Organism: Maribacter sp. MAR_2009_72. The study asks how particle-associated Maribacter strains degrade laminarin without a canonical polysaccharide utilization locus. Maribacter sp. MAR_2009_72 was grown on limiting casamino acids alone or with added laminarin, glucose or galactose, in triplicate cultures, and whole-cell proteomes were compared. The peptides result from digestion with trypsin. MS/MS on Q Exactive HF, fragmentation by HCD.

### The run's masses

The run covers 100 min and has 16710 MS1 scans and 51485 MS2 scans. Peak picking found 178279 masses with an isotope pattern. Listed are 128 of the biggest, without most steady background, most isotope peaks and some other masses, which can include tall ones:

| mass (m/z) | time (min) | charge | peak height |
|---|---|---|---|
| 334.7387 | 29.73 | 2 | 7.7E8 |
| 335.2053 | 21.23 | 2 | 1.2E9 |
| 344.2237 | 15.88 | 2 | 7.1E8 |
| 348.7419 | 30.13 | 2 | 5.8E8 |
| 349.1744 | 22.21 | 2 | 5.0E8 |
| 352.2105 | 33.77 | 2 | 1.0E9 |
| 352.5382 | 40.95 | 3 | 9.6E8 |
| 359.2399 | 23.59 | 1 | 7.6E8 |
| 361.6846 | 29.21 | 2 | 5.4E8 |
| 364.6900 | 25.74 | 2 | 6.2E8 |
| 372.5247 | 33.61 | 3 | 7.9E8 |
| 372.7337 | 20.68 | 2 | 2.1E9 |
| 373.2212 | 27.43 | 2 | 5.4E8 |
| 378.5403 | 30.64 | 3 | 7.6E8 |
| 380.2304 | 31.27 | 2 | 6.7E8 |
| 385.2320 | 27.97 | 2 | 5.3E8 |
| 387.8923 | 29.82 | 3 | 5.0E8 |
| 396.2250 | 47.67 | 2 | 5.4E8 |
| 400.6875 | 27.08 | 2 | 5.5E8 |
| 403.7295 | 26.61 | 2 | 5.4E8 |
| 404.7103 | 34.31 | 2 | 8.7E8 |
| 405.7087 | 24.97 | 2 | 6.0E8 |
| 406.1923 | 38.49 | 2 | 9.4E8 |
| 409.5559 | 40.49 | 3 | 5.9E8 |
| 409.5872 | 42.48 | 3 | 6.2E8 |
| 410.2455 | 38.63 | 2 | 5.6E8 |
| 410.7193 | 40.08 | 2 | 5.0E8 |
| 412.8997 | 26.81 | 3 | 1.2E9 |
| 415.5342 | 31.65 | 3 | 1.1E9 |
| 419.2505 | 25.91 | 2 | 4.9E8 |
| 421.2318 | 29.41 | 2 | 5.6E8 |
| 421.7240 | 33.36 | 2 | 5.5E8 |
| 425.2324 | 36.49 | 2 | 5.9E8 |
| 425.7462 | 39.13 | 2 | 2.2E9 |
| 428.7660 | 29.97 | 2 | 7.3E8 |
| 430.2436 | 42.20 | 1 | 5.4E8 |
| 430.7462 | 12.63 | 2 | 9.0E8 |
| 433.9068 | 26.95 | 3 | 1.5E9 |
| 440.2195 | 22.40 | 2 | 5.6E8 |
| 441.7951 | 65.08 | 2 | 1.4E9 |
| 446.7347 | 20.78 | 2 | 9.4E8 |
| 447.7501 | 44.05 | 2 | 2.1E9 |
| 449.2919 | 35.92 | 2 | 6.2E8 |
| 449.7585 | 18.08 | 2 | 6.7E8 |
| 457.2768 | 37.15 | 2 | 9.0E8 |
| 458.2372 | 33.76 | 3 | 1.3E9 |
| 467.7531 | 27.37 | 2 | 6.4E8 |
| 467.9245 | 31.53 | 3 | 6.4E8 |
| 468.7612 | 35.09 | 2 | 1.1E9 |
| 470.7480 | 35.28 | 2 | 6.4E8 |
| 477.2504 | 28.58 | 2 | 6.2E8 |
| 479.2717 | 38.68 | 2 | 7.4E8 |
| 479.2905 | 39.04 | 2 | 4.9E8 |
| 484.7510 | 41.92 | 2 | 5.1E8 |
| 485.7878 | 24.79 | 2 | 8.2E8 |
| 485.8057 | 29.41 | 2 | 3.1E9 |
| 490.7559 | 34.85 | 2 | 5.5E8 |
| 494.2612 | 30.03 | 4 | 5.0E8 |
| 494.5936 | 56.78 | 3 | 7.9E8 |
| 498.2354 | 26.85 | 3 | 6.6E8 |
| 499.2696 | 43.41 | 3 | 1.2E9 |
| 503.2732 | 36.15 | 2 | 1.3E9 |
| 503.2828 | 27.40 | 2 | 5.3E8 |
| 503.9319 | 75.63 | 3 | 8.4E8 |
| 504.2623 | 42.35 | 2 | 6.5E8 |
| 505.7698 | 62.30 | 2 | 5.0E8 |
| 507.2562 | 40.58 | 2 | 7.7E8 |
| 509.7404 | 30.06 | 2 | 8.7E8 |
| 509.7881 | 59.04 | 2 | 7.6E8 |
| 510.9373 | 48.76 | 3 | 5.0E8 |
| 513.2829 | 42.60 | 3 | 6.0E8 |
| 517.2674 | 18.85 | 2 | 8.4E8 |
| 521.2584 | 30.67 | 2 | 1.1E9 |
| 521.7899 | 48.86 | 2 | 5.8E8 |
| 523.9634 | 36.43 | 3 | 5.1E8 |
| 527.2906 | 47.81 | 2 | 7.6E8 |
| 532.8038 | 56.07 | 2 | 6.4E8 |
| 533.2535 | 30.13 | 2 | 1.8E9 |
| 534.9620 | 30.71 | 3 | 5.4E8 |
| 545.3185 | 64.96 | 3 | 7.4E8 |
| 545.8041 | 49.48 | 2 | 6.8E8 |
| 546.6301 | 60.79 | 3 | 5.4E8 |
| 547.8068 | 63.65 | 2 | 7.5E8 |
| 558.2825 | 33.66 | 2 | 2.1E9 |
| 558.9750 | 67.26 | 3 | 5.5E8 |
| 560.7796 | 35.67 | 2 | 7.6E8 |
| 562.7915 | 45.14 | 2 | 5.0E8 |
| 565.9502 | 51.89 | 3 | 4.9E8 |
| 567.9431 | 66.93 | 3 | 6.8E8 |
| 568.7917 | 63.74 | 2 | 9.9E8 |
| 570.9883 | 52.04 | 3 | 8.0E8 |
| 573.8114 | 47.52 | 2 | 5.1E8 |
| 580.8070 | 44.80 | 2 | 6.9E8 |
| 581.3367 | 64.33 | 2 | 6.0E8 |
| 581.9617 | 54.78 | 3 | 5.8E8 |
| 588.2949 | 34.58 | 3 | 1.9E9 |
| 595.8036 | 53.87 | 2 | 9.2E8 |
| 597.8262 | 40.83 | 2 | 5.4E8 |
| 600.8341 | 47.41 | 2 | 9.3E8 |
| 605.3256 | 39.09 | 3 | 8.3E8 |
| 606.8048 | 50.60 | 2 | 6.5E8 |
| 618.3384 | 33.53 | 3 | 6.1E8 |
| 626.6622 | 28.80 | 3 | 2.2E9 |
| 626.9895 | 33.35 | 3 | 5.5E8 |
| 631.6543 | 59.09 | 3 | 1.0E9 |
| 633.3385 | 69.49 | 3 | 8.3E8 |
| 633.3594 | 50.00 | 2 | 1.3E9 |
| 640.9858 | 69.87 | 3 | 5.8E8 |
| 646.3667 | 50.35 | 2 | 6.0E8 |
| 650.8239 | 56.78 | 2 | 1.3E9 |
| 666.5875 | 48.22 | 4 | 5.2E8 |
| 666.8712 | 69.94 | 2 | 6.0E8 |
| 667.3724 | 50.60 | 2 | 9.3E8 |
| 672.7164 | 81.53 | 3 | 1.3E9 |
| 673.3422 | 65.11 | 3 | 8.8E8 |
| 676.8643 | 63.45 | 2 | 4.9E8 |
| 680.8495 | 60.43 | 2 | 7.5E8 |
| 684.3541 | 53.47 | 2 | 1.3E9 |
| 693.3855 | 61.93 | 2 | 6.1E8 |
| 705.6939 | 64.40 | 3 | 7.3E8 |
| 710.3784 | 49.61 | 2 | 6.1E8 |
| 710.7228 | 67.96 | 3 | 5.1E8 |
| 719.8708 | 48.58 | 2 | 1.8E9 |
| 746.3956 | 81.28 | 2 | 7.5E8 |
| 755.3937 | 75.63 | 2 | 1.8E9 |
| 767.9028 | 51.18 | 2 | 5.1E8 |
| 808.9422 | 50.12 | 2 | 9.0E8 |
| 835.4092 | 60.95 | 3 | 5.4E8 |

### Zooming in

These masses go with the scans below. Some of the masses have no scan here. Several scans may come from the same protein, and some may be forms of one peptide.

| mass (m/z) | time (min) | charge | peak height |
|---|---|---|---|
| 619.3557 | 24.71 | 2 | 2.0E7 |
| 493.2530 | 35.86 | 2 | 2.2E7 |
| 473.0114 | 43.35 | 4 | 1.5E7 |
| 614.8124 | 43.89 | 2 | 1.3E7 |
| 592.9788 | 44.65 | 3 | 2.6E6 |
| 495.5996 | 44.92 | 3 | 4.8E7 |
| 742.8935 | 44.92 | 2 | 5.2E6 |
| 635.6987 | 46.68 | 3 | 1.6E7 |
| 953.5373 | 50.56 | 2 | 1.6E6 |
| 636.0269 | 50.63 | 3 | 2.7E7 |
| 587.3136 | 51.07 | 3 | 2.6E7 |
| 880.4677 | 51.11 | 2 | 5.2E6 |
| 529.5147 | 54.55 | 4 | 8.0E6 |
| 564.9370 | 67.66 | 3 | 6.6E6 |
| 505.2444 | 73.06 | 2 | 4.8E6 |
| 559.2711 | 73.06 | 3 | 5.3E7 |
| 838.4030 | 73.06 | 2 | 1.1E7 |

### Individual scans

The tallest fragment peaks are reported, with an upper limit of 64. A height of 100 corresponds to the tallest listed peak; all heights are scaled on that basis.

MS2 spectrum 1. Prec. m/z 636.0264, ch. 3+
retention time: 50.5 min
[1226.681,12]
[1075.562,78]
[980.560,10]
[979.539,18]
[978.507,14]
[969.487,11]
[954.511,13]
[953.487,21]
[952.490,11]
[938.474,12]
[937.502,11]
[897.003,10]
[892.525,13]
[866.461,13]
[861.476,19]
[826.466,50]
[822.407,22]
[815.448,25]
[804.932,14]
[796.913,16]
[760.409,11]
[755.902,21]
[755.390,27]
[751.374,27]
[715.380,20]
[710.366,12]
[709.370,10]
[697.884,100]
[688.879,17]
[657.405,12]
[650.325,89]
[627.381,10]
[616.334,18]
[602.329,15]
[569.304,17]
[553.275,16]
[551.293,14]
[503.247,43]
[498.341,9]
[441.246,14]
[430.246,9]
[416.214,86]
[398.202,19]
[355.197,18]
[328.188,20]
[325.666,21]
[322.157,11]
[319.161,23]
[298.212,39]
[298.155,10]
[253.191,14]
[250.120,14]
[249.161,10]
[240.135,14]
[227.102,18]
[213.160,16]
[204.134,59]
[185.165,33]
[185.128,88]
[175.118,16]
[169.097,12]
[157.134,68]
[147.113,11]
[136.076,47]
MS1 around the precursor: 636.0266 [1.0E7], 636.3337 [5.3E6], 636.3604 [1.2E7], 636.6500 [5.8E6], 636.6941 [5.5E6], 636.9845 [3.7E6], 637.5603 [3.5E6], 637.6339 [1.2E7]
Matched peaks:
* 147.113 = y1+ +K
* 204.134 = y2+ +G
* 319.161 = y3+ +N[Deamidated]
* 416.214 = y4+ +P
* 503.247 = y5+ +S
* 616.334 = y6+ +L
* 826.466 = y8+ +PL
* 1226.681 = y12+
* 697.884 = y14++ +PA
* 804.932 = y16++ +VD
* 861.476 = y17++ +I
* 185.128 = b2+ +LA
* 298.212 = b3+ +I
* 398.202 = y4-H2O+
* 937.502 = y9-NH3+
* 688.879 = y14-H2O++
* 157.134 = a2+
* 169.097 = int. PA
* 185.165 = int. IV-CO
* 213.160 = int. IV
* 328.188 = int. IVD
* 441.246 = int. PASGK
* 569.304 = int. PASGKQ
Candidate: LAIVDPASGKQPLLSPN[Deamidated]GK
Chance of being right: 99%

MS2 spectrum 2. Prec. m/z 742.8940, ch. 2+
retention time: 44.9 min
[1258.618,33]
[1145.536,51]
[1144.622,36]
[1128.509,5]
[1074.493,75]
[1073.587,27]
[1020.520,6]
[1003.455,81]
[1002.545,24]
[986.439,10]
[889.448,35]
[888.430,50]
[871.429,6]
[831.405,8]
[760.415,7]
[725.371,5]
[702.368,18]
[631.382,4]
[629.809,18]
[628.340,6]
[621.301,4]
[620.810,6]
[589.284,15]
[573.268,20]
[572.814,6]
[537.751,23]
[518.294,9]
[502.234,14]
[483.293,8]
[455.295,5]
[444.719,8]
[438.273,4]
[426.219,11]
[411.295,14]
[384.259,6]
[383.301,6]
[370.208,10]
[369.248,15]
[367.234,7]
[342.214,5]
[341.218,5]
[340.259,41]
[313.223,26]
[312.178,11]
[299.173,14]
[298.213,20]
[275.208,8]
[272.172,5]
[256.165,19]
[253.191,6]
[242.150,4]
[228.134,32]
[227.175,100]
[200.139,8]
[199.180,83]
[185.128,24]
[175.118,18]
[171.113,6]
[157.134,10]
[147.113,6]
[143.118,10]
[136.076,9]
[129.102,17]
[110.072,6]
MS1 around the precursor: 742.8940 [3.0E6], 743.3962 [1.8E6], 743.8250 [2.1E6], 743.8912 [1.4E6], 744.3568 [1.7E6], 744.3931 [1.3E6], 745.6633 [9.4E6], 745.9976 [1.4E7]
Matched peaks:
* 175.118 = y1+ +R
* 312.178 = y2+ +H
* 426.219 = y3+ +N
* 589.284 = y4+ +Y
* 702.368 = y5+ +I
* 831.405 = y6+ +E
* 888.430 = y7+ +G
* 444.719 = y7++
* 1003.455 = y8+ +N[Deamidated]
* 502.234 = y8++
* 1074.493 = y9+ +A
* 537.751 = y9++
* 1145.536 = y10+ +A
* 573.268 = y10++
* 1258.618 = y11+ +L
* 629.809 = y11++
* 227.175 = b2+ +LI
* 340.259 = b3+ +L
* 411.295 = b4+ +A
* 986.439 = y8-NH3+
* 1128.509 = y10-NH3+
* 620.810 = y11-H2O++
* 621.301 = y11-NH3++
* 199.180 = a2+
* 383.301 = a4+
* 157.134 = int. LA-CO
* 185.128 = int. LA
* 256.165 = int. LAA
* 298.213 = int. ILA
* 369.248 = int. ILAA
* 110.072 = H immonium
* 136.076 = Y immonium
Candidate: LILAAN[Deamidated]GEIYNHR
Chance of being right: 99%

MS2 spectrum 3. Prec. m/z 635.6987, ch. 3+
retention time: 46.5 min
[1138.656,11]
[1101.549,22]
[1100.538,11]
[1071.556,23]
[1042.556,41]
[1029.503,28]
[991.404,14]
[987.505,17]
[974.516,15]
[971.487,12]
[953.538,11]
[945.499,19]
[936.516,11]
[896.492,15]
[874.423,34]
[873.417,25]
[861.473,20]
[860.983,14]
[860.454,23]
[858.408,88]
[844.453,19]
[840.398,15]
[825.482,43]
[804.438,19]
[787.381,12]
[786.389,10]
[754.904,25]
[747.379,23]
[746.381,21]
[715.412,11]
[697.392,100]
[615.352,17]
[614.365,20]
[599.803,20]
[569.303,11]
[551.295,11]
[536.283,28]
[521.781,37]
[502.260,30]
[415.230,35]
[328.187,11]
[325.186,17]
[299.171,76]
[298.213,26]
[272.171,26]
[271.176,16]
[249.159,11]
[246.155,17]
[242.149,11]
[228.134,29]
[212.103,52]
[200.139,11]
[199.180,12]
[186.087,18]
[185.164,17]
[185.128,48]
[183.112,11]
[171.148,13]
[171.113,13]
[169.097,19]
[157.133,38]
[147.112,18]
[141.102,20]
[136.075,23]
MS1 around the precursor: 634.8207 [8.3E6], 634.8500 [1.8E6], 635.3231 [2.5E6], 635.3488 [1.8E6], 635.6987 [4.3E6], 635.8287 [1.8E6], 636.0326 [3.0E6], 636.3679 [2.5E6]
Relative to scan 1, the neutral mass is about 0.98 Da lighter. The peaks in common include scan 1's b2+, b3+ and y1+. Moved by the same mass, divided by the ion's charge: that scan's y4+ to 415.230, y5+ to 502.260, y8+ to 825.482, y14++ to 697.392, y16++ to 804.438.
Matched peaks:
* 147.112 = y1+ +K
* 415.230 = y4+ +PNG
* 502.260 = y5+ +S
* 825.482 = y8+ +PLL
* 953.538 = y9+ +Q
* 1138.656 = y11+ +GK
* 697.392 = y14++ +PAS
* 754.904 = y15++ +D
* 804.438 = y16++ +V
* 860.983 = y17++ +I
* 896.492 = y18++ +A
* 185.128 = b2+ +LA
* 298.213 = b3+ +I
* 299.171 = y6-H2O++
* 936.516 = y9-NH3+
* 157.133 = a2+
* 328.187 = int. IVD
* 569.303 = int. PASGKQ
Candidate: LAIVDPASGKQPLLSPNGK
Chance of being right: 99%

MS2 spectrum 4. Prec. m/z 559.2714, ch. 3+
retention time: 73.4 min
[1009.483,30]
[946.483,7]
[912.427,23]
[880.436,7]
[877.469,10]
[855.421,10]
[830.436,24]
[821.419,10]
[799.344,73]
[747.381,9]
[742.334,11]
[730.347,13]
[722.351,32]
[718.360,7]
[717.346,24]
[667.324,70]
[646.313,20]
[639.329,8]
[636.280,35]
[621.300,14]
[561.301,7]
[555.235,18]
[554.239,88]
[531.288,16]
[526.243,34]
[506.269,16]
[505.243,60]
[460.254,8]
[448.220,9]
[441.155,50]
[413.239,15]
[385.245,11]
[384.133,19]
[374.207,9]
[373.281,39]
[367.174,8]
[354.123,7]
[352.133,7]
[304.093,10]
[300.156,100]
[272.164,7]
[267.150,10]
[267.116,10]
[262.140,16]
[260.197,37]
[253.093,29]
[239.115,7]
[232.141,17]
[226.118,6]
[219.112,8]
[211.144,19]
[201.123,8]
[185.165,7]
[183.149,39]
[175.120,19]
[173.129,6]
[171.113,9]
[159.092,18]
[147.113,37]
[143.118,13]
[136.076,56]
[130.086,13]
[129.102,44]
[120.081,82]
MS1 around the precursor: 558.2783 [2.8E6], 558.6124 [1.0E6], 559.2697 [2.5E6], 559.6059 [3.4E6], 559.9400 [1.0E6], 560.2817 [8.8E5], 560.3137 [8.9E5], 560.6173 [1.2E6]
Matched peaks:
* 147.113 = y1+ +K
* 262.140 = y2+ +D
* 448.220 = y3+ +W
* 505.243 = y4+ +G
* 636.280 = y5+ +M
* 799.344 = y6+ +Y
* 912.427 = y7+ +L
* 1009.483 = y8+ +P
* 253.093 = b2+ +DH
* 384.133 = b3+ +M
* 441.155 = b4+ +G
* 554.239 = b5+ +I
* 667.324 = b6+ +I
* 877.469 = b8+ +PL
* 129.102 = y1-H2O+
* 130.086 = y1-NH3+
* 526.243 = a5+
* 639.329 = a6+
* 143.118 = int. GI-CO
* 171.113 = int. GI
* 183.149 = int. IP-CO
* 211.144 = int. IP
* 352.133 = int. YMG
* 374.207 = int. PLY
* 136.076 = Y immonium
* 159.092 = W immonium
Candidate: DHMGIIPLYMGWDK
Chance of being right: 99%
Probably mixed in: GPIFANFVLADEINR, charge 3, m/z 559.30; its peaks: y1+ 175.120, y4+ 531.288, y5+ 646.313, b7+ 747.381, y7+ 830.436

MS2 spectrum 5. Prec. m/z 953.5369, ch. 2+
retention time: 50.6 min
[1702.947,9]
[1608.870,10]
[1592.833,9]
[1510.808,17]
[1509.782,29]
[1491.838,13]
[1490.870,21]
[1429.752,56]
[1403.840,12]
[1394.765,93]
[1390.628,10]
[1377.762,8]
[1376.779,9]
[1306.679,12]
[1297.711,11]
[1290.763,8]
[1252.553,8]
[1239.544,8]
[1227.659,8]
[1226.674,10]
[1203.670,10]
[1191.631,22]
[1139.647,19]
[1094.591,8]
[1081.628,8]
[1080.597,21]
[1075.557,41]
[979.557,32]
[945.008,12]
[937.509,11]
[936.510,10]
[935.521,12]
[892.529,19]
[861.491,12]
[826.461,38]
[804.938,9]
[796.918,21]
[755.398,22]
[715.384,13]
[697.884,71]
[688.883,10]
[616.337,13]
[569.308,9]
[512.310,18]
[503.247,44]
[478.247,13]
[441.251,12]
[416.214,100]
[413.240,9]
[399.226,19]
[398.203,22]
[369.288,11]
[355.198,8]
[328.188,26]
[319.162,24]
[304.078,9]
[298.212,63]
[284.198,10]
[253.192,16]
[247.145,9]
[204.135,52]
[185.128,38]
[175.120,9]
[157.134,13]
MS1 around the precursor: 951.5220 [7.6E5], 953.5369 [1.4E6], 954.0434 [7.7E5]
Same neutral mass as scan 1, at another charge and at about the same time. Shared peaks include that scan's y4+, y5+, y6+, y8+, y12+, y14++, y16++ and y17++.
Matched peaks:
* 204.135 = y2+ +GK
* 319.162 = y3+ +N[Deamidated]
* 416.214 = y4+ +P
* 503.247 = y5+ +S
* 616.337 = y6+ +L
* 826.461 = y8+ +PL
* 1139.647 = y11+ +GKQ
* 1226.674 = y12+ +S
* 1297.711 = y13+ +A
* 1394.765 = y14+ +P
* 697.884 = y14++
* 1509.782 = y15+ +D
* 755.398 = y15++
* 1608.870 = y16+ +V
* 804.938 = y16++
* 861.491 = y17++ +I
* 185.128 = b2+ +LA
* 298.212 = b3+ +I
* 512.310 = b5+ +VD
* 1080.597 = b11+
* 1290.763 = b13+ +PL
* 1403.840 = b14+ +L
* 1490.870 = b15+ +S
* 1702.947 = b17+ +PN[Deamidated]
* 398.203 = y4-H2O+
* 936.510 = y9-H2O+
* 937.509 = y9-NH3+
* 1376.779 = y14-H2O+
* 1377.762 = y14-NH3+
* 688.883 = y14-H2O++
* 935.521 = b10-NH3+
* 157.134 = a2+
* 945.008 = precursor-NH3++
* 284.198 = int. AIV
* 328.188 = int. IVD
* 399.226 = int. AIVD
* 569.308 = int. PASGKQ
Candidate: LAIVDPASGKQPLLSPN[Deamidated]GK
Chance of being right: 99%

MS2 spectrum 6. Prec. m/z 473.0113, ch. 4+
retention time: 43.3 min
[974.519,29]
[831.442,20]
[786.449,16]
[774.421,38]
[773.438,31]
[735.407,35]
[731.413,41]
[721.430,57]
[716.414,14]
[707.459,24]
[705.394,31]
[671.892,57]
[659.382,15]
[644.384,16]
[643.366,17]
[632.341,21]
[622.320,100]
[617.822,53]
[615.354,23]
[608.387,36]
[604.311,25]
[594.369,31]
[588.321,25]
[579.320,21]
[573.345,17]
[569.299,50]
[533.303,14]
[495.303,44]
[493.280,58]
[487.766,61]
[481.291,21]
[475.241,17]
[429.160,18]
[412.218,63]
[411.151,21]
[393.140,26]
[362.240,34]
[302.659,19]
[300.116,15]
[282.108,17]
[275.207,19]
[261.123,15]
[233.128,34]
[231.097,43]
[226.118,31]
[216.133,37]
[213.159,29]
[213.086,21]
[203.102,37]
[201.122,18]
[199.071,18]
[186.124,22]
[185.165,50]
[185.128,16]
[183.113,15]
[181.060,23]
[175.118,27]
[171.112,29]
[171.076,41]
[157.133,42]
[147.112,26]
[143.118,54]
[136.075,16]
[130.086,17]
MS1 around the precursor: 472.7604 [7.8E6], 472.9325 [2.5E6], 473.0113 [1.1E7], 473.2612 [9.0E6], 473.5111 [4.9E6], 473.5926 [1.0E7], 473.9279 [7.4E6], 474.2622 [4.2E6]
Matched peaks:
* 147.112 = y1+ +K
* 275.207 = y2+ +K
* 362.240 = y3+ +S
* 493.280 = y4+ +M
* 622.320 = y5+ +E
* 735.407 = y6+ +L
* 615.354 = y10++
* 671.892 = y11++ +L
* 721.430 = y12++ +V
* 481.291 = y12+++
* 130.086 = y1-NH3+
* 604.311 = y5-H2O+
* 302.659 = y5-H2O++
* 199.071 = b2-H2O+
* 300.116 = b3-H2O+
* 429.160 = b4-H2O+
* 495.303 = int. LRPQ
Candidate: ESTEVLRPQLLEMSKK selected as M+1
Chance of being right: 99%

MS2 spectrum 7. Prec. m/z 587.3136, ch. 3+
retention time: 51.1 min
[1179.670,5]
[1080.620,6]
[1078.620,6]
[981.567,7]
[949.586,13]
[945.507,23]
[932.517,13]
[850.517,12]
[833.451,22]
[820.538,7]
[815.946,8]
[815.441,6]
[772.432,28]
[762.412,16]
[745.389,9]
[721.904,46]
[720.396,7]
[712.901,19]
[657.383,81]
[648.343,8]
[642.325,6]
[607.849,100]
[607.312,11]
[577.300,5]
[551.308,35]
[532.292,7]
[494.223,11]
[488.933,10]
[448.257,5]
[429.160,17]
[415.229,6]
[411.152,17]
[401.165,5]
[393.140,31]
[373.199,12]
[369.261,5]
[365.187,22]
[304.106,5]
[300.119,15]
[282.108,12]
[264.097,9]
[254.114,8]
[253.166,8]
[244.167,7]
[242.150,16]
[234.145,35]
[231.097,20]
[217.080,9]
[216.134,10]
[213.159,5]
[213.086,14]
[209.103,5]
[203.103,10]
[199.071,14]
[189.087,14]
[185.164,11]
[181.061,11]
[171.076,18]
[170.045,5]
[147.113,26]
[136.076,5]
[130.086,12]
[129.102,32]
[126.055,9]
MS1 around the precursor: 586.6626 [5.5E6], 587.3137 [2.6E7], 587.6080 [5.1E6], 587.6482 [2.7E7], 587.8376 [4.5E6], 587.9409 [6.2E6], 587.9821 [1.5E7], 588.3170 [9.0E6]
Matched peaks:
* 147.113 = y1+ +K
* 234.145 = y2+ +S
* 365.187 = y3+ +M
* 494.223 = y4+ +E
* 607.312 = y5+ +L
* 720.396 = y6+ +L
* 945.507 = y8+ +PQ
* 551.308 = y9++ +R
* 607.849 = y10++ +L
* 657.383 = y11++ +V
* 721.904 = y12++ +E
* 772.432 = y13++ +T
* 815.946 = y14++ +S
* 217.080 = b2+ +ES
* 129.102 = y1-H2O+
* 130.086 = y1-NH3+
* 216.134 = y2-H2O+
* 712.901 = y12-H2O++
* 199.071 = b2-H2O+
* 300.119 = b3-H2O+
* 429.160 = b4-H2O+
* 189.087 = a2+
* 185.164 = int. VL-CO
* 203.103 = int. TE-CO
* 213.086 = int. TE-H2O
* 213.159 = int. VL
* 231.097 = int. TE
* 242.150 = int. QL
* 369.261 = int. VLR
Candidate: ESTEVLRPQLLEMSK
Chance of being right: 99%

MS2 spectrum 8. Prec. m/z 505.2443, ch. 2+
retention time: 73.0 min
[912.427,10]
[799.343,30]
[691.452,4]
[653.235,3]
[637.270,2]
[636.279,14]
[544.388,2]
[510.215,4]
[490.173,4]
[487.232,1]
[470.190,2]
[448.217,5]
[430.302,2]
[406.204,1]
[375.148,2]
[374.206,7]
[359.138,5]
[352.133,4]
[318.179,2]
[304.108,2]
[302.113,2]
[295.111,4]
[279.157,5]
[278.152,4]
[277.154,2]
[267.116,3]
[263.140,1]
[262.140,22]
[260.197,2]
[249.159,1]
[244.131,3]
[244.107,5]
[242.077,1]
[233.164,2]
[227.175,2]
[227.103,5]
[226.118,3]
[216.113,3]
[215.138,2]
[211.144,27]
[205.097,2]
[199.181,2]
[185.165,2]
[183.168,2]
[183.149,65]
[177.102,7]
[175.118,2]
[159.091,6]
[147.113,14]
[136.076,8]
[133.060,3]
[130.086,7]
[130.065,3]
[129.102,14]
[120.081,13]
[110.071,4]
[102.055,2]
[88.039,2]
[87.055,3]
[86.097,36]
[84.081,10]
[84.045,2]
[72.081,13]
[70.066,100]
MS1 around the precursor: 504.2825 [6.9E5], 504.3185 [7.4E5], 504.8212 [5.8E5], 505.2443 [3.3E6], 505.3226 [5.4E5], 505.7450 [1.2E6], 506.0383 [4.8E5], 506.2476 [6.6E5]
Relative to scan 4, this peptide measures about 666.32 Da lighter. The two peak together, so the shorter may have broken off the longer in the ion source. Shared peaks include that scan's y1+, y2+, y3+, y5+, y6+ and y7+. Shifted by that mass: that scan's b8+ to 211.144 (b2+ here).
Matched peaks:
* 147.113 = y1+ +K
* 262.140 = y2+ +D
* 448.217 = y3+ +W
* 636.279 = y5+ +MG
* 799.343 = y6+ +Y
* 912.427 = y7+ +L
* 211.144 = b2+ +PL
* 374.206 = b3+ +Y
* 129.102 = y1-H2O+
* 130.086 = y1-NH3+
* 244.131 = y2-H2O+
* 487.232 = b4-H2O+
* 183.149 = a2+
* 216.113 = int. GW-CO
* 244.107 = int. GW
* 249.159 = int. LY-CO
* 267.116 = int. YM-CO
* 277.154 = int. LY
* 295.111 = int. YM
* 302.113 = int. WD
* 352.133 = int. YMG
* 375.148 = int. MGW
* 490.173 = int. MGWD
* 70.066 = P immonium
* 84.081 = K-NH3 immonium
* 86.097 = L/I immonium
* 88.039 = D immonium
* 136.076 = Y immonium
* 159.091 = W immonium
Candidate: PLYMGWDK
Chance of being right: 99%

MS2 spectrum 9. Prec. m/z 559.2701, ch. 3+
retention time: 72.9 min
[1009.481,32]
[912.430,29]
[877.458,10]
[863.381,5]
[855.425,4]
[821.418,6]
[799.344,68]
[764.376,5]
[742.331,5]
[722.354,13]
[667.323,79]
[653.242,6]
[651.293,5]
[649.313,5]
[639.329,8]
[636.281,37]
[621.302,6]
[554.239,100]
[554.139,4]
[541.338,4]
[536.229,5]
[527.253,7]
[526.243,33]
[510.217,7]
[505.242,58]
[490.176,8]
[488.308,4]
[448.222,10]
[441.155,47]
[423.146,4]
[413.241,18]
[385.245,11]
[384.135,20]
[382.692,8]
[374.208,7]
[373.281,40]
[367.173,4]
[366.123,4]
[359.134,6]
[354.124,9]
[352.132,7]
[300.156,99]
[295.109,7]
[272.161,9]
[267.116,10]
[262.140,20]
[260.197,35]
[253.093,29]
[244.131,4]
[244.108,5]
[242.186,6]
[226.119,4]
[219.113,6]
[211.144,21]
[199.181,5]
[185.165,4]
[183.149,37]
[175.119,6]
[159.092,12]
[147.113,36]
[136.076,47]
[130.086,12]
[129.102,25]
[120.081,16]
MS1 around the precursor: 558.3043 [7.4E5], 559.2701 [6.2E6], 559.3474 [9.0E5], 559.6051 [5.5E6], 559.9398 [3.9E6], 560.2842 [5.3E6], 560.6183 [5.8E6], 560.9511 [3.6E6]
The same precursor as scan 4. Recurring here: that scan's y1+, y2+, y3+, y4+, y5+, y6+, y7+ and y8+.
Matched peaks:
* 147.113 = y1+ +K
* 262.140 = y2+ +D
* 448.222 = y3+ +W
* 505.242 = y4+ +G
* 636.281 = y5+ +M
* 799.344 = y6+ +Y
* 912.430 = y7+ +L
* 1009.481 = y8+ +P
* 253.093 = b2+ +DH
* 384.135 = b3+ +M
* 441.155 = b4+ +G
* 554.239 = b5+ +I
* 667.323 = b6+ +I
* 764.376 = b7+ +P
* 382.692 = b7++
* 877.458 = b8+ +L
* 129.102 = y1-H2O+
* 130.086 = y1-NH3+
* 244.131 = y2-H2O+
* 366.123 = b3-H2O+
* 423.146 = b4-H2O+
* 536.229 = b5-H2O+
* 649.313 = b6-H2O+
* 526.243 = a5+
* 639.329 = a6+
* 183.149 = int. IP-CO
* 211.144 = int. IP
* 244.108 = int. GW
* 267.116 = int. YM-CO
* 295.109 = int. YM
* 352.132 = int. YMG
* 359.134 = int. GWD
* 374.208 = int. PLY
* 490.176 = int. MGWD
* 136.076 = Y immonium
* 159.092 = W immonium
Candidate: DHMGIIPLYMGWDK
Chance of being right: 99%
Probably mixed in: THQPFMLVTDMSLR, charge 3, m/z 559.28; its peaks: y1+ 175.119, b3+ 367.173, y5+ 621.302, y6+ 722.354, b6+ 742.331, y7+ 821.418

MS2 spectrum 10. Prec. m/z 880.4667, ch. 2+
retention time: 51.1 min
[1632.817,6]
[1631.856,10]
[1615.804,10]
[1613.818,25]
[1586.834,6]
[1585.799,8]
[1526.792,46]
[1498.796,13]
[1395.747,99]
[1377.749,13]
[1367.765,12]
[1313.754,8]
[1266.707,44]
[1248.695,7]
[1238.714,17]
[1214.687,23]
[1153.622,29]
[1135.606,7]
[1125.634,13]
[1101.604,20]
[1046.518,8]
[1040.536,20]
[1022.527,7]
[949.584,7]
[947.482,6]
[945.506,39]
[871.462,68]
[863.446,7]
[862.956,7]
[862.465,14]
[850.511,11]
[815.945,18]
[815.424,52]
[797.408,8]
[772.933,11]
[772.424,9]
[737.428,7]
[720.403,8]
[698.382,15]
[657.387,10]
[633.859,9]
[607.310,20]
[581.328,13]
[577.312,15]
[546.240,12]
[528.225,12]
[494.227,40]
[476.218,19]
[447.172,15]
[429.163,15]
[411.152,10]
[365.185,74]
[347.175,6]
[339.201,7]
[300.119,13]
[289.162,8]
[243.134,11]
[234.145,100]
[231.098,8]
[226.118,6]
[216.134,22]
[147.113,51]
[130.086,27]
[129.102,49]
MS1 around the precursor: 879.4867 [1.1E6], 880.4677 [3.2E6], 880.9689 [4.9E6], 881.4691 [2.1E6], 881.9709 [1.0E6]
The same neutral mass as scan 7, in a different charge state and at about the same time. The peaks in common include that scan's y3+, y4+, y5+, y6+, y8+, y11++, y13++ and y14++.
Matched peaks:
* 147.113 = y1+ +K
* 234.145 = y2+ +S
* 365.185 = y3+ +M
* 494.227 = y4+ +E
* 607.310 = y5+ +L
* 720.403 = y6+ +L
* 945.506 = y8+ +PQ
* 1101.604 = y9+ +R
* 1214.687 = y10+ +L
* 1313.754 = y11+ +V
* 657.387 = y11++
* 772.424 = y13++ +TE
* 815.945 = y14++ +S
* 447.172 = b4+
* 546.240 = b5+ +V
* 815.424 = b7+ +LR
* 1040.536 = b9+ +PQ
* 1153.622 = b10+ +L
* 577.312 = b10++
* 1266.707 = b11+ +L
* 633.859 = b11++
* 1395.747 = b12+ +E
* 698.382 = b12++
* 1526.792 = b13+ +M
* 1613.818 = b14+ +S
* 129.102 = y1-H2O+
* 130.086 = y1-NH3+
* 216.134 = y2-H2O+
* 347.175 = y3-H2O+
* 476.218 = y4-H2O+
* 300.119 = b3-H2O+
* 429.163 = b4-H2O+
* 528.225 = b5-H2O+
* 797.408 = b7-H2O+
* 1022.527 = b9-H2O+
* 1135.606 = b10-H2O+
* 1248.695 = b11-H2O+
* 1377.749 = b12-H2O+
* 1238.714 = a11+
* 1498.796 = a13+
* 871.462 = precursor-H2O++
* 226.118 = int. PQ
* 231.098 = int. TE
* 243.134 = int. LE
* 339.201 = int. PQL
* 581.328 = int. PQLLE
Candidate: ESTEVLRPQLLEMSK
Chance of being right: 99%

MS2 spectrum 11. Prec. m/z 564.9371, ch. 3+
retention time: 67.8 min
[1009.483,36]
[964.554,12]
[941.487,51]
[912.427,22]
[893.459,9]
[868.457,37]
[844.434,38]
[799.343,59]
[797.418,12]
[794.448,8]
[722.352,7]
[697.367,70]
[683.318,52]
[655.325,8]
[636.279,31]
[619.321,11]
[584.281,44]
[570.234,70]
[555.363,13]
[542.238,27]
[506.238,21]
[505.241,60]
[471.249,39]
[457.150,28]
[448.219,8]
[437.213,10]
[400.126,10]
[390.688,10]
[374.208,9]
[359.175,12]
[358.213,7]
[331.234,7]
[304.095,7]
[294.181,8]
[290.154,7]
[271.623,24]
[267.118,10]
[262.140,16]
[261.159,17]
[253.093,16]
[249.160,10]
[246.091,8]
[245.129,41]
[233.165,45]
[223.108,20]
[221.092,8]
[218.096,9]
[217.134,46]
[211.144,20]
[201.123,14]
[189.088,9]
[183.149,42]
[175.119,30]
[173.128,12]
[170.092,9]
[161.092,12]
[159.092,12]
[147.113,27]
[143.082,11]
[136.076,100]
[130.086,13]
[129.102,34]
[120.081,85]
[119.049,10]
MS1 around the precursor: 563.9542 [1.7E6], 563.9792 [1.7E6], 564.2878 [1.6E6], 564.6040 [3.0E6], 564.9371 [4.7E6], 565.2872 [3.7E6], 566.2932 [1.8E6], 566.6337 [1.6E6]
Matched peaks:
* 147.113 = y1+ +K
* 262.140 = y2+ +D
* 448.219 = y3+ +W
* 505.241 = y4+ +G
* 636.279 = y5+ +M
* 799.343 = y6+ +Y
* 912.427 = y7+ +L
* 1009.483 = y8+ +P
* 253.093 = b2+ +DH
* 400.126 = b3+ +M[Oxidation]
* 457.150 = b4+ +G
* 570.234 = b5+ +I
* 683.318 = b6+ +I
* 390.688 = b7++ +P
* 893.459 = b8+ +L
* 129.102 = y1-H2O+
* 130.086 = y1-NH3+
* 506.238 = b5-CH4SO+
* 619.321 = b6-CH4SO+
* 542.238 = a5+
* 655.325 = a6+
* 374.208 = int. PLY
* 136.076 = Y immonium
* 159.092 = W immonium
Candidate: DHM[Oxidation]GIIPLYMGWDK selected as M+1
Chance of being right: 99%

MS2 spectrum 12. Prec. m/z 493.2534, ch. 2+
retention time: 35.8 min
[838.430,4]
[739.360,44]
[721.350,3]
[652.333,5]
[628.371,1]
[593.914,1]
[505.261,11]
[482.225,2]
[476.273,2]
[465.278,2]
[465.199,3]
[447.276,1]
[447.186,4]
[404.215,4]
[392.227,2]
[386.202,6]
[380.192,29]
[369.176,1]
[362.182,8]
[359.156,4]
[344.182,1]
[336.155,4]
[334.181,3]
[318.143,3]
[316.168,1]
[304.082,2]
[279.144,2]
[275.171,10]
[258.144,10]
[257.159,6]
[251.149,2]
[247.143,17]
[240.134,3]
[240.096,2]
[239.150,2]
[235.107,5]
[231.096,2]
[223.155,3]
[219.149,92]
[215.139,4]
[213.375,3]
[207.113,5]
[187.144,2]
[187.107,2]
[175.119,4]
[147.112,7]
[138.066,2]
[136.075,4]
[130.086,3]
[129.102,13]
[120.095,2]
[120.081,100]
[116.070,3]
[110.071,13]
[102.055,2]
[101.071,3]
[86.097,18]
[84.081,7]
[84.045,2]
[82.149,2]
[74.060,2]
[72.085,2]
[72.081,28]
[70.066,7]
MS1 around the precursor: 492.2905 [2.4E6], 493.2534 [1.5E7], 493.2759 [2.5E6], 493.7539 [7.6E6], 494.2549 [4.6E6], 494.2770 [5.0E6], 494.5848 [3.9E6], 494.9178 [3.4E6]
Matched peaks:
* 147.112 = y1+ +K
* 275.171 = y2+ +Q
* 404.215 = y3+ +E
* 505.261 = y4+ +T
* 652.333 = y5+ +F
* 739.360 = y6+ +S
* 838.430 = y7+ +V
* 247.143 = b2+ +FV
* 334.181 = b3+ +S
* 129.102 = y1-H2O+
* 130.086 = y1-NH3+
* 257.159 = y2-H2O+
* 258.144 = y2-NH3+
* 386.202 = y3-H2O+
* 721.350 = y6-H2O+
* 316.168 = b3-H2O+
* 219.149 = a2+
* 187.107 = int. VS
* 207.113 = int. SF-CO
* 231.096 = int. TE
* 235.107 = int. SF
* 318.143 = int. SFT-H2O
* 336.155 = int. SFT
* 359.156 = int. TEQ
* 465.199 = int. SFTE
* 72.081 = V immonium
* 74.060 = T immonium
* 84.045 = E-H2O immonium
* 84.081 = K-NH3 immonium
* 101.071 = Q immonium
* 102.055 = E immonium
* 120.081 = F immonium
Candidate: FVSFTEQK
Chance of being right: 99%

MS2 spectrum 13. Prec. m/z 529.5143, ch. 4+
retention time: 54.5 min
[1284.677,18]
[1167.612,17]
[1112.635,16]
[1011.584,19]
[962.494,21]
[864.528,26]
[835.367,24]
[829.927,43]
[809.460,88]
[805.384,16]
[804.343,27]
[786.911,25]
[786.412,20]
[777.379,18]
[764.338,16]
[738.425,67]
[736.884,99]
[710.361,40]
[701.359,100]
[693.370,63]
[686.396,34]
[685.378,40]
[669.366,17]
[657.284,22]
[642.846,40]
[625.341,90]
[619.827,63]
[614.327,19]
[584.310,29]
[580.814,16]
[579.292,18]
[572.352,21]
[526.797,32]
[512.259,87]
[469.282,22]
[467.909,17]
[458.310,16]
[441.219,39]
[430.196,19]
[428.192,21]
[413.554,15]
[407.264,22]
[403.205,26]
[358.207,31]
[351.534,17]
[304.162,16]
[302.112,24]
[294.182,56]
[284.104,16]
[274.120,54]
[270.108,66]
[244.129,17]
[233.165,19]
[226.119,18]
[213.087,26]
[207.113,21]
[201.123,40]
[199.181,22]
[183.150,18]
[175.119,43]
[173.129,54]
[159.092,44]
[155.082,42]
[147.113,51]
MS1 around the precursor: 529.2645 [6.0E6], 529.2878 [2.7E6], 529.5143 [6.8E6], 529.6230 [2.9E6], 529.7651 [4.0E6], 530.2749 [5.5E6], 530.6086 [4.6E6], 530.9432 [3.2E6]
Matched peaks:
* 175.119 = y1+ +R
* 304.162 = y2+ +E
* 441.219 = y3+ +H
* 512.259 = y4+ +A
* 625.341 = y5+ +L
* 738.425 = y6+ +I
* 809.460 = y7+ +A
* 469.282 = y8++ +K
* 526.797 = y9++ +D
* 351.534 = y9+++
* 1167.612 = y10+ +D
* 584.310 = y10++
* 619.827 = y11++ +A
* 413.554 = y11+++
* 701.359 = y12++ +Y
* 467.909 = y12+++
* 786.412 = y14++ +GI
* 829.927 = y15++ +S
* 155.082 = b2+ +GP
* 270.108 = b3+ +D
* 213.087 = int. PD
* 244.129 = int. DK
* 274.120 = int. WS
* 302.112 = int. DW
* 430.196 = int. ADDK
* 159.092 = W immonium
* 786.911 = y14++ isotope
Candidate: GPDWSGIYADDKAILAHER selected as M+1
Chance of being right: 99%

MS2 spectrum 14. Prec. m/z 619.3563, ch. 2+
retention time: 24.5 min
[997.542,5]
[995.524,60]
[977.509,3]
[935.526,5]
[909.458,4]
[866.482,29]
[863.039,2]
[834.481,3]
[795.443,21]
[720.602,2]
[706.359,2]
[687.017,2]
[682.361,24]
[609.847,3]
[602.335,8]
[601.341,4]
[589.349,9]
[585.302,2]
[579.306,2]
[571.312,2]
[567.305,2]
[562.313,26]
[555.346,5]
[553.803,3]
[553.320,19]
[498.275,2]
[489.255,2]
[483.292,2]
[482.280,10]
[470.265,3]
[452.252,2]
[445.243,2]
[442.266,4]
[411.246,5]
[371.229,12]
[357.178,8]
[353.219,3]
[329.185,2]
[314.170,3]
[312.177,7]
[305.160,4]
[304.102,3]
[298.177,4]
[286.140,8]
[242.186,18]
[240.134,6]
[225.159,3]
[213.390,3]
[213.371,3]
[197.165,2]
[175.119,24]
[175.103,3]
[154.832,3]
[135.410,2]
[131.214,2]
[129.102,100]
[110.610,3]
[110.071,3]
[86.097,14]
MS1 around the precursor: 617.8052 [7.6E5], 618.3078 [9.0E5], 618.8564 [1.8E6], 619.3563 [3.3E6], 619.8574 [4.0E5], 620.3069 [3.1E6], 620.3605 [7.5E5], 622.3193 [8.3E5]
Matched peaks:
* 175.119 = y1+ +R
* 312.177 = y2+ +H
* 411.246 = y3+ +V
* 482.280 = y4+ +A
* 553.320 = y5+ +A
* 682.361 = y6+ +E
* 795.443 = y7+ +L
* 866.482 = y8+ +A
* 995.524 = y9+ +E
* 562.313 = y10++ +K
* 242.186 = b2+ +IK
* 371.229 = b3+ +E
* 442.266 = b4+ +A
* 555.346 = b5+ +L
* 977.509 = y9-H2O+
* 489.255 = y9-H2O++
* 553.803 = y10-NH3++
* 225.159 = b2-NH3+
* 353.219 = b3-H2O+
* 609.847 = precursor-H2O++
* 314.170 = int. EAL
* 86.097 = L/I immonium
* 110.071 = H immonium
Candidate: IKEALEAAVHR selected as M+1
Chance of being right: 99%

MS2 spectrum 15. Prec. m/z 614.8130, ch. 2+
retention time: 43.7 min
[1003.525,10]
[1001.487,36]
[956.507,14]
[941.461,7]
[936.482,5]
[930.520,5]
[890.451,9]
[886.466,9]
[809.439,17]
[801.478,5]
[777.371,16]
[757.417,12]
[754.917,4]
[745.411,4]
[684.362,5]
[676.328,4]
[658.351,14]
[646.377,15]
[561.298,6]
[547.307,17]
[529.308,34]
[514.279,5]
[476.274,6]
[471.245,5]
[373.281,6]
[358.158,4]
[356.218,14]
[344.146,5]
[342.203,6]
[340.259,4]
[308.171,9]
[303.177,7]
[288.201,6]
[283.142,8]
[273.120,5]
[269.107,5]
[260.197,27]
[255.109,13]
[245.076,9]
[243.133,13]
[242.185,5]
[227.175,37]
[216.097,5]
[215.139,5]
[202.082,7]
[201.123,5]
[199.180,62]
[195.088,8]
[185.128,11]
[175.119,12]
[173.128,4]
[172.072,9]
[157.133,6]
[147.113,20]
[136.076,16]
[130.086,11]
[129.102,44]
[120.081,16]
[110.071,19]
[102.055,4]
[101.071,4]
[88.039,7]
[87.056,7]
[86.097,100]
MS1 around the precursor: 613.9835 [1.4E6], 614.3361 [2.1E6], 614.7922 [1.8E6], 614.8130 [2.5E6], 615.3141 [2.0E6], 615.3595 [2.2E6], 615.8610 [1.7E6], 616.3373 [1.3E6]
Matched peaks:
* 147.113 = y1+ +K
* 260.197 = y2+ +L
* 476.274 = y4+ +SE
* 547.307 = y5+ +A
* 646.377 = y6+ +V
* 809.439 = y7+ +Y
* 956.507 = y8+ +F
* 172.072 = b2+ +NG
* 273.120 = b3+ +T
* 129.102 = y1-H2O+
* 130.086 = y1-NH3+
* 242.185 = y2-H2O+
* 255.109 = b3-H2O+
* 87.056 = a1+
* 86.097 = L/I immonium
* 102.055 = E immonium
* 120.081 = F immonium
* 136.076 = Y immonium
Candidate: NGTFYVASELK
Chance of being right: 99%

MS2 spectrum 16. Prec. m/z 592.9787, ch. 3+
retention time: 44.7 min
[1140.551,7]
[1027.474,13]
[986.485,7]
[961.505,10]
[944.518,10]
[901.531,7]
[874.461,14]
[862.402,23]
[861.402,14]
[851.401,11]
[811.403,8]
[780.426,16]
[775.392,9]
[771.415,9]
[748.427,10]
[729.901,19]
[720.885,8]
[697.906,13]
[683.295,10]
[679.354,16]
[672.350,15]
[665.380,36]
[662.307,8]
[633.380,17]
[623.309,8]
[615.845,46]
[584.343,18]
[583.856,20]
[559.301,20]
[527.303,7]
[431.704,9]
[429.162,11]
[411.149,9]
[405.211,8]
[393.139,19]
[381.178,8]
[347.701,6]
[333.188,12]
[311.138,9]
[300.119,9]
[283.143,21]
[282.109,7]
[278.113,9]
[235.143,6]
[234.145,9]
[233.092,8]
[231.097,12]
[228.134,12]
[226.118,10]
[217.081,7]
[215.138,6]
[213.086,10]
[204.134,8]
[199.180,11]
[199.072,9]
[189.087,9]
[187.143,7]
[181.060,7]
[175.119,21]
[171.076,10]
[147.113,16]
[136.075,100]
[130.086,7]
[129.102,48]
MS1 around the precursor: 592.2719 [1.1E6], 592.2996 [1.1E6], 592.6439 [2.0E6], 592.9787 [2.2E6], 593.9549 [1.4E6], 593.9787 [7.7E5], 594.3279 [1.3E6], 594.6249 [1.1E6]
Matched peaks:
* 147.113 = y1+ +K
* 234.145 = y2+ +S
* 381.178 = y3+ +M[Oxidation]
* 623.309 = y5+ +LE
* 961.505 = y8+ +PQL
* 559.301 = y9++ +R
* 615.845 = y10++ +L
* 665.380 = y11++ +V
* 729.901 = y12++ +E
* 780.426 = y13++ +T
* 217.081 = b2+ +ES
* 129.102 = y1-H2O+
* 130.086 = y1-NH3+
* 527.303 = y9-CH4SO++
* 633.380 = y11-CH4SO++
* 697.906 = y12-CH4SO++
* 748.427 = y13-CH4SO++
* 771.415 = y13-H2O++
* 199.072 = b2-H2O+
* 300.119 = b3-H2O+
* 429.162 = b4-H2O+
* 189.087 = a2+
Candidate: ESTEVLRPQLLEM[Oxidation]SK selected as M+1
Chance of being right: 99%

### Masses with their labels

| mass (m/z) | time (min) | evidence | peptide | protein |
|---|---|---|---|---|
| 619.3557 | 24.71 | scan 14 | IKEALEAAVHR selected as M+1 | asparagine synthase (glutamine-hydrolyzing) (A0A1H4NY96) |
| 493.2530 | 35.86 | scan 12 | FVSFTEQK | - |
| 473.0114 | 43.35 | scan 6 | ESTEVLRPQLLEMSKK selected as M+1 | asparagine synthase (glutamine-hydrolyzing) (A0A1H4NY96) |
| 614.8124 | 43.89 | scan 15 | NGTFYVASELK | asparagine synthase (glutamine-hydrolyzing) (A0A1H4NY96) |
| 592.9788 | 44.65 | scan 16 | ESTEVLRPQLLEM[Oxidation]SK selected as M+1 | asparagine synthase (glutamine-hydrolyzing) (A0A1H4NY96) |
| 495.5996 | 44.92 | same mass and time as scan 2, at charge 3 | LILAAN[Deamidated]GEIYNHR | asparagine synthase (glutamine-hydrolyzing) (A0A1H4NY96) |
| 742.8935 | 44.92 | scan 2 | LILAAN[Deamidated]GEIYNHR | asparagine synthase (glutamine-hydrolyzing) (A0A1H4NY96) |
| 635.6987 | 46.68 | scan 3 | LAIVDPASGKQPLLSPNGK | asparagine synthase (glutamine-hydrolyzing) (A0A1H4NY96) |
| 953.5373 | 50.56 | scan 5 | LAIVDPASGKQPLLSPN[Deamidated]GK | asparagine synthase (glutamine-hydrolyzing) (A0A1H4NY96) |
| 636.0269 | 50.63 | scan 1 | LAIVDPASGKQPLLSPN[Deamidated]GK | asparagine synthase (glutamine-hydrolyzing) (A0A1H4NY96) |
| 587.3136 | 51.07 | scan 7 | ESTEVLRPQLLEMSK | asparagine synthase (glutamine-hydrolyzing) (A0A1H4NY96) |
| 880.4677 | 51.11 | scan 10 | ESTEVLRPQLLEMSK | asparagine synthase (glutamine-hydrolyzing) (A0A1H4NY96) |
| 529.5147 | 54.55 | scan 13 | GPDWSGIYADDKAILAHER selected as M+1 | asparagine synthase (glutamine-hydrolyzing) (A0A1H4NY96) |
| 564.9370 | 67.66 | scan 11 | DHM[Oxidation]GIIPLYMGWDK selected as M+1 | asparagine synthase (glutamine-hydrolyzing) (A0A1H4NY96) |
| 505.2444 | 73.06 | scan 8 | PLYMGWDK | asparagine synthase (glutamine-hydrolyzing) (A0A1H4NY96) |
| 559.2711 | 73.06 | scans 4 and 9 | DHMGIIPLYMGWDK | asparagine synthase (glutamine-hydrolyzing) (A0A1H4NY96) |
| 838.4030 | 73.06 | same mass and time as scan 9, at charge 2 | DHMGIIPLYMGWDK | asparagine synthase (glutamine-hydrolyzing) (A0A1H4NY96) |

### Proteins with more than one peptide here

- Scans 1, 2, 3, 4, 5, 6, 7, 8, 9, 10, 11, 13, 14, 15 and 16: 9 peptides of asparagine synthase (glutamine-hydrolyzing) (SAMN05192540_2099, A0A1H4NY96, Maribacter dokdonensis). These scans cover residues 12-27, 32-82, 139-163 and 212-222 of its 557 residues.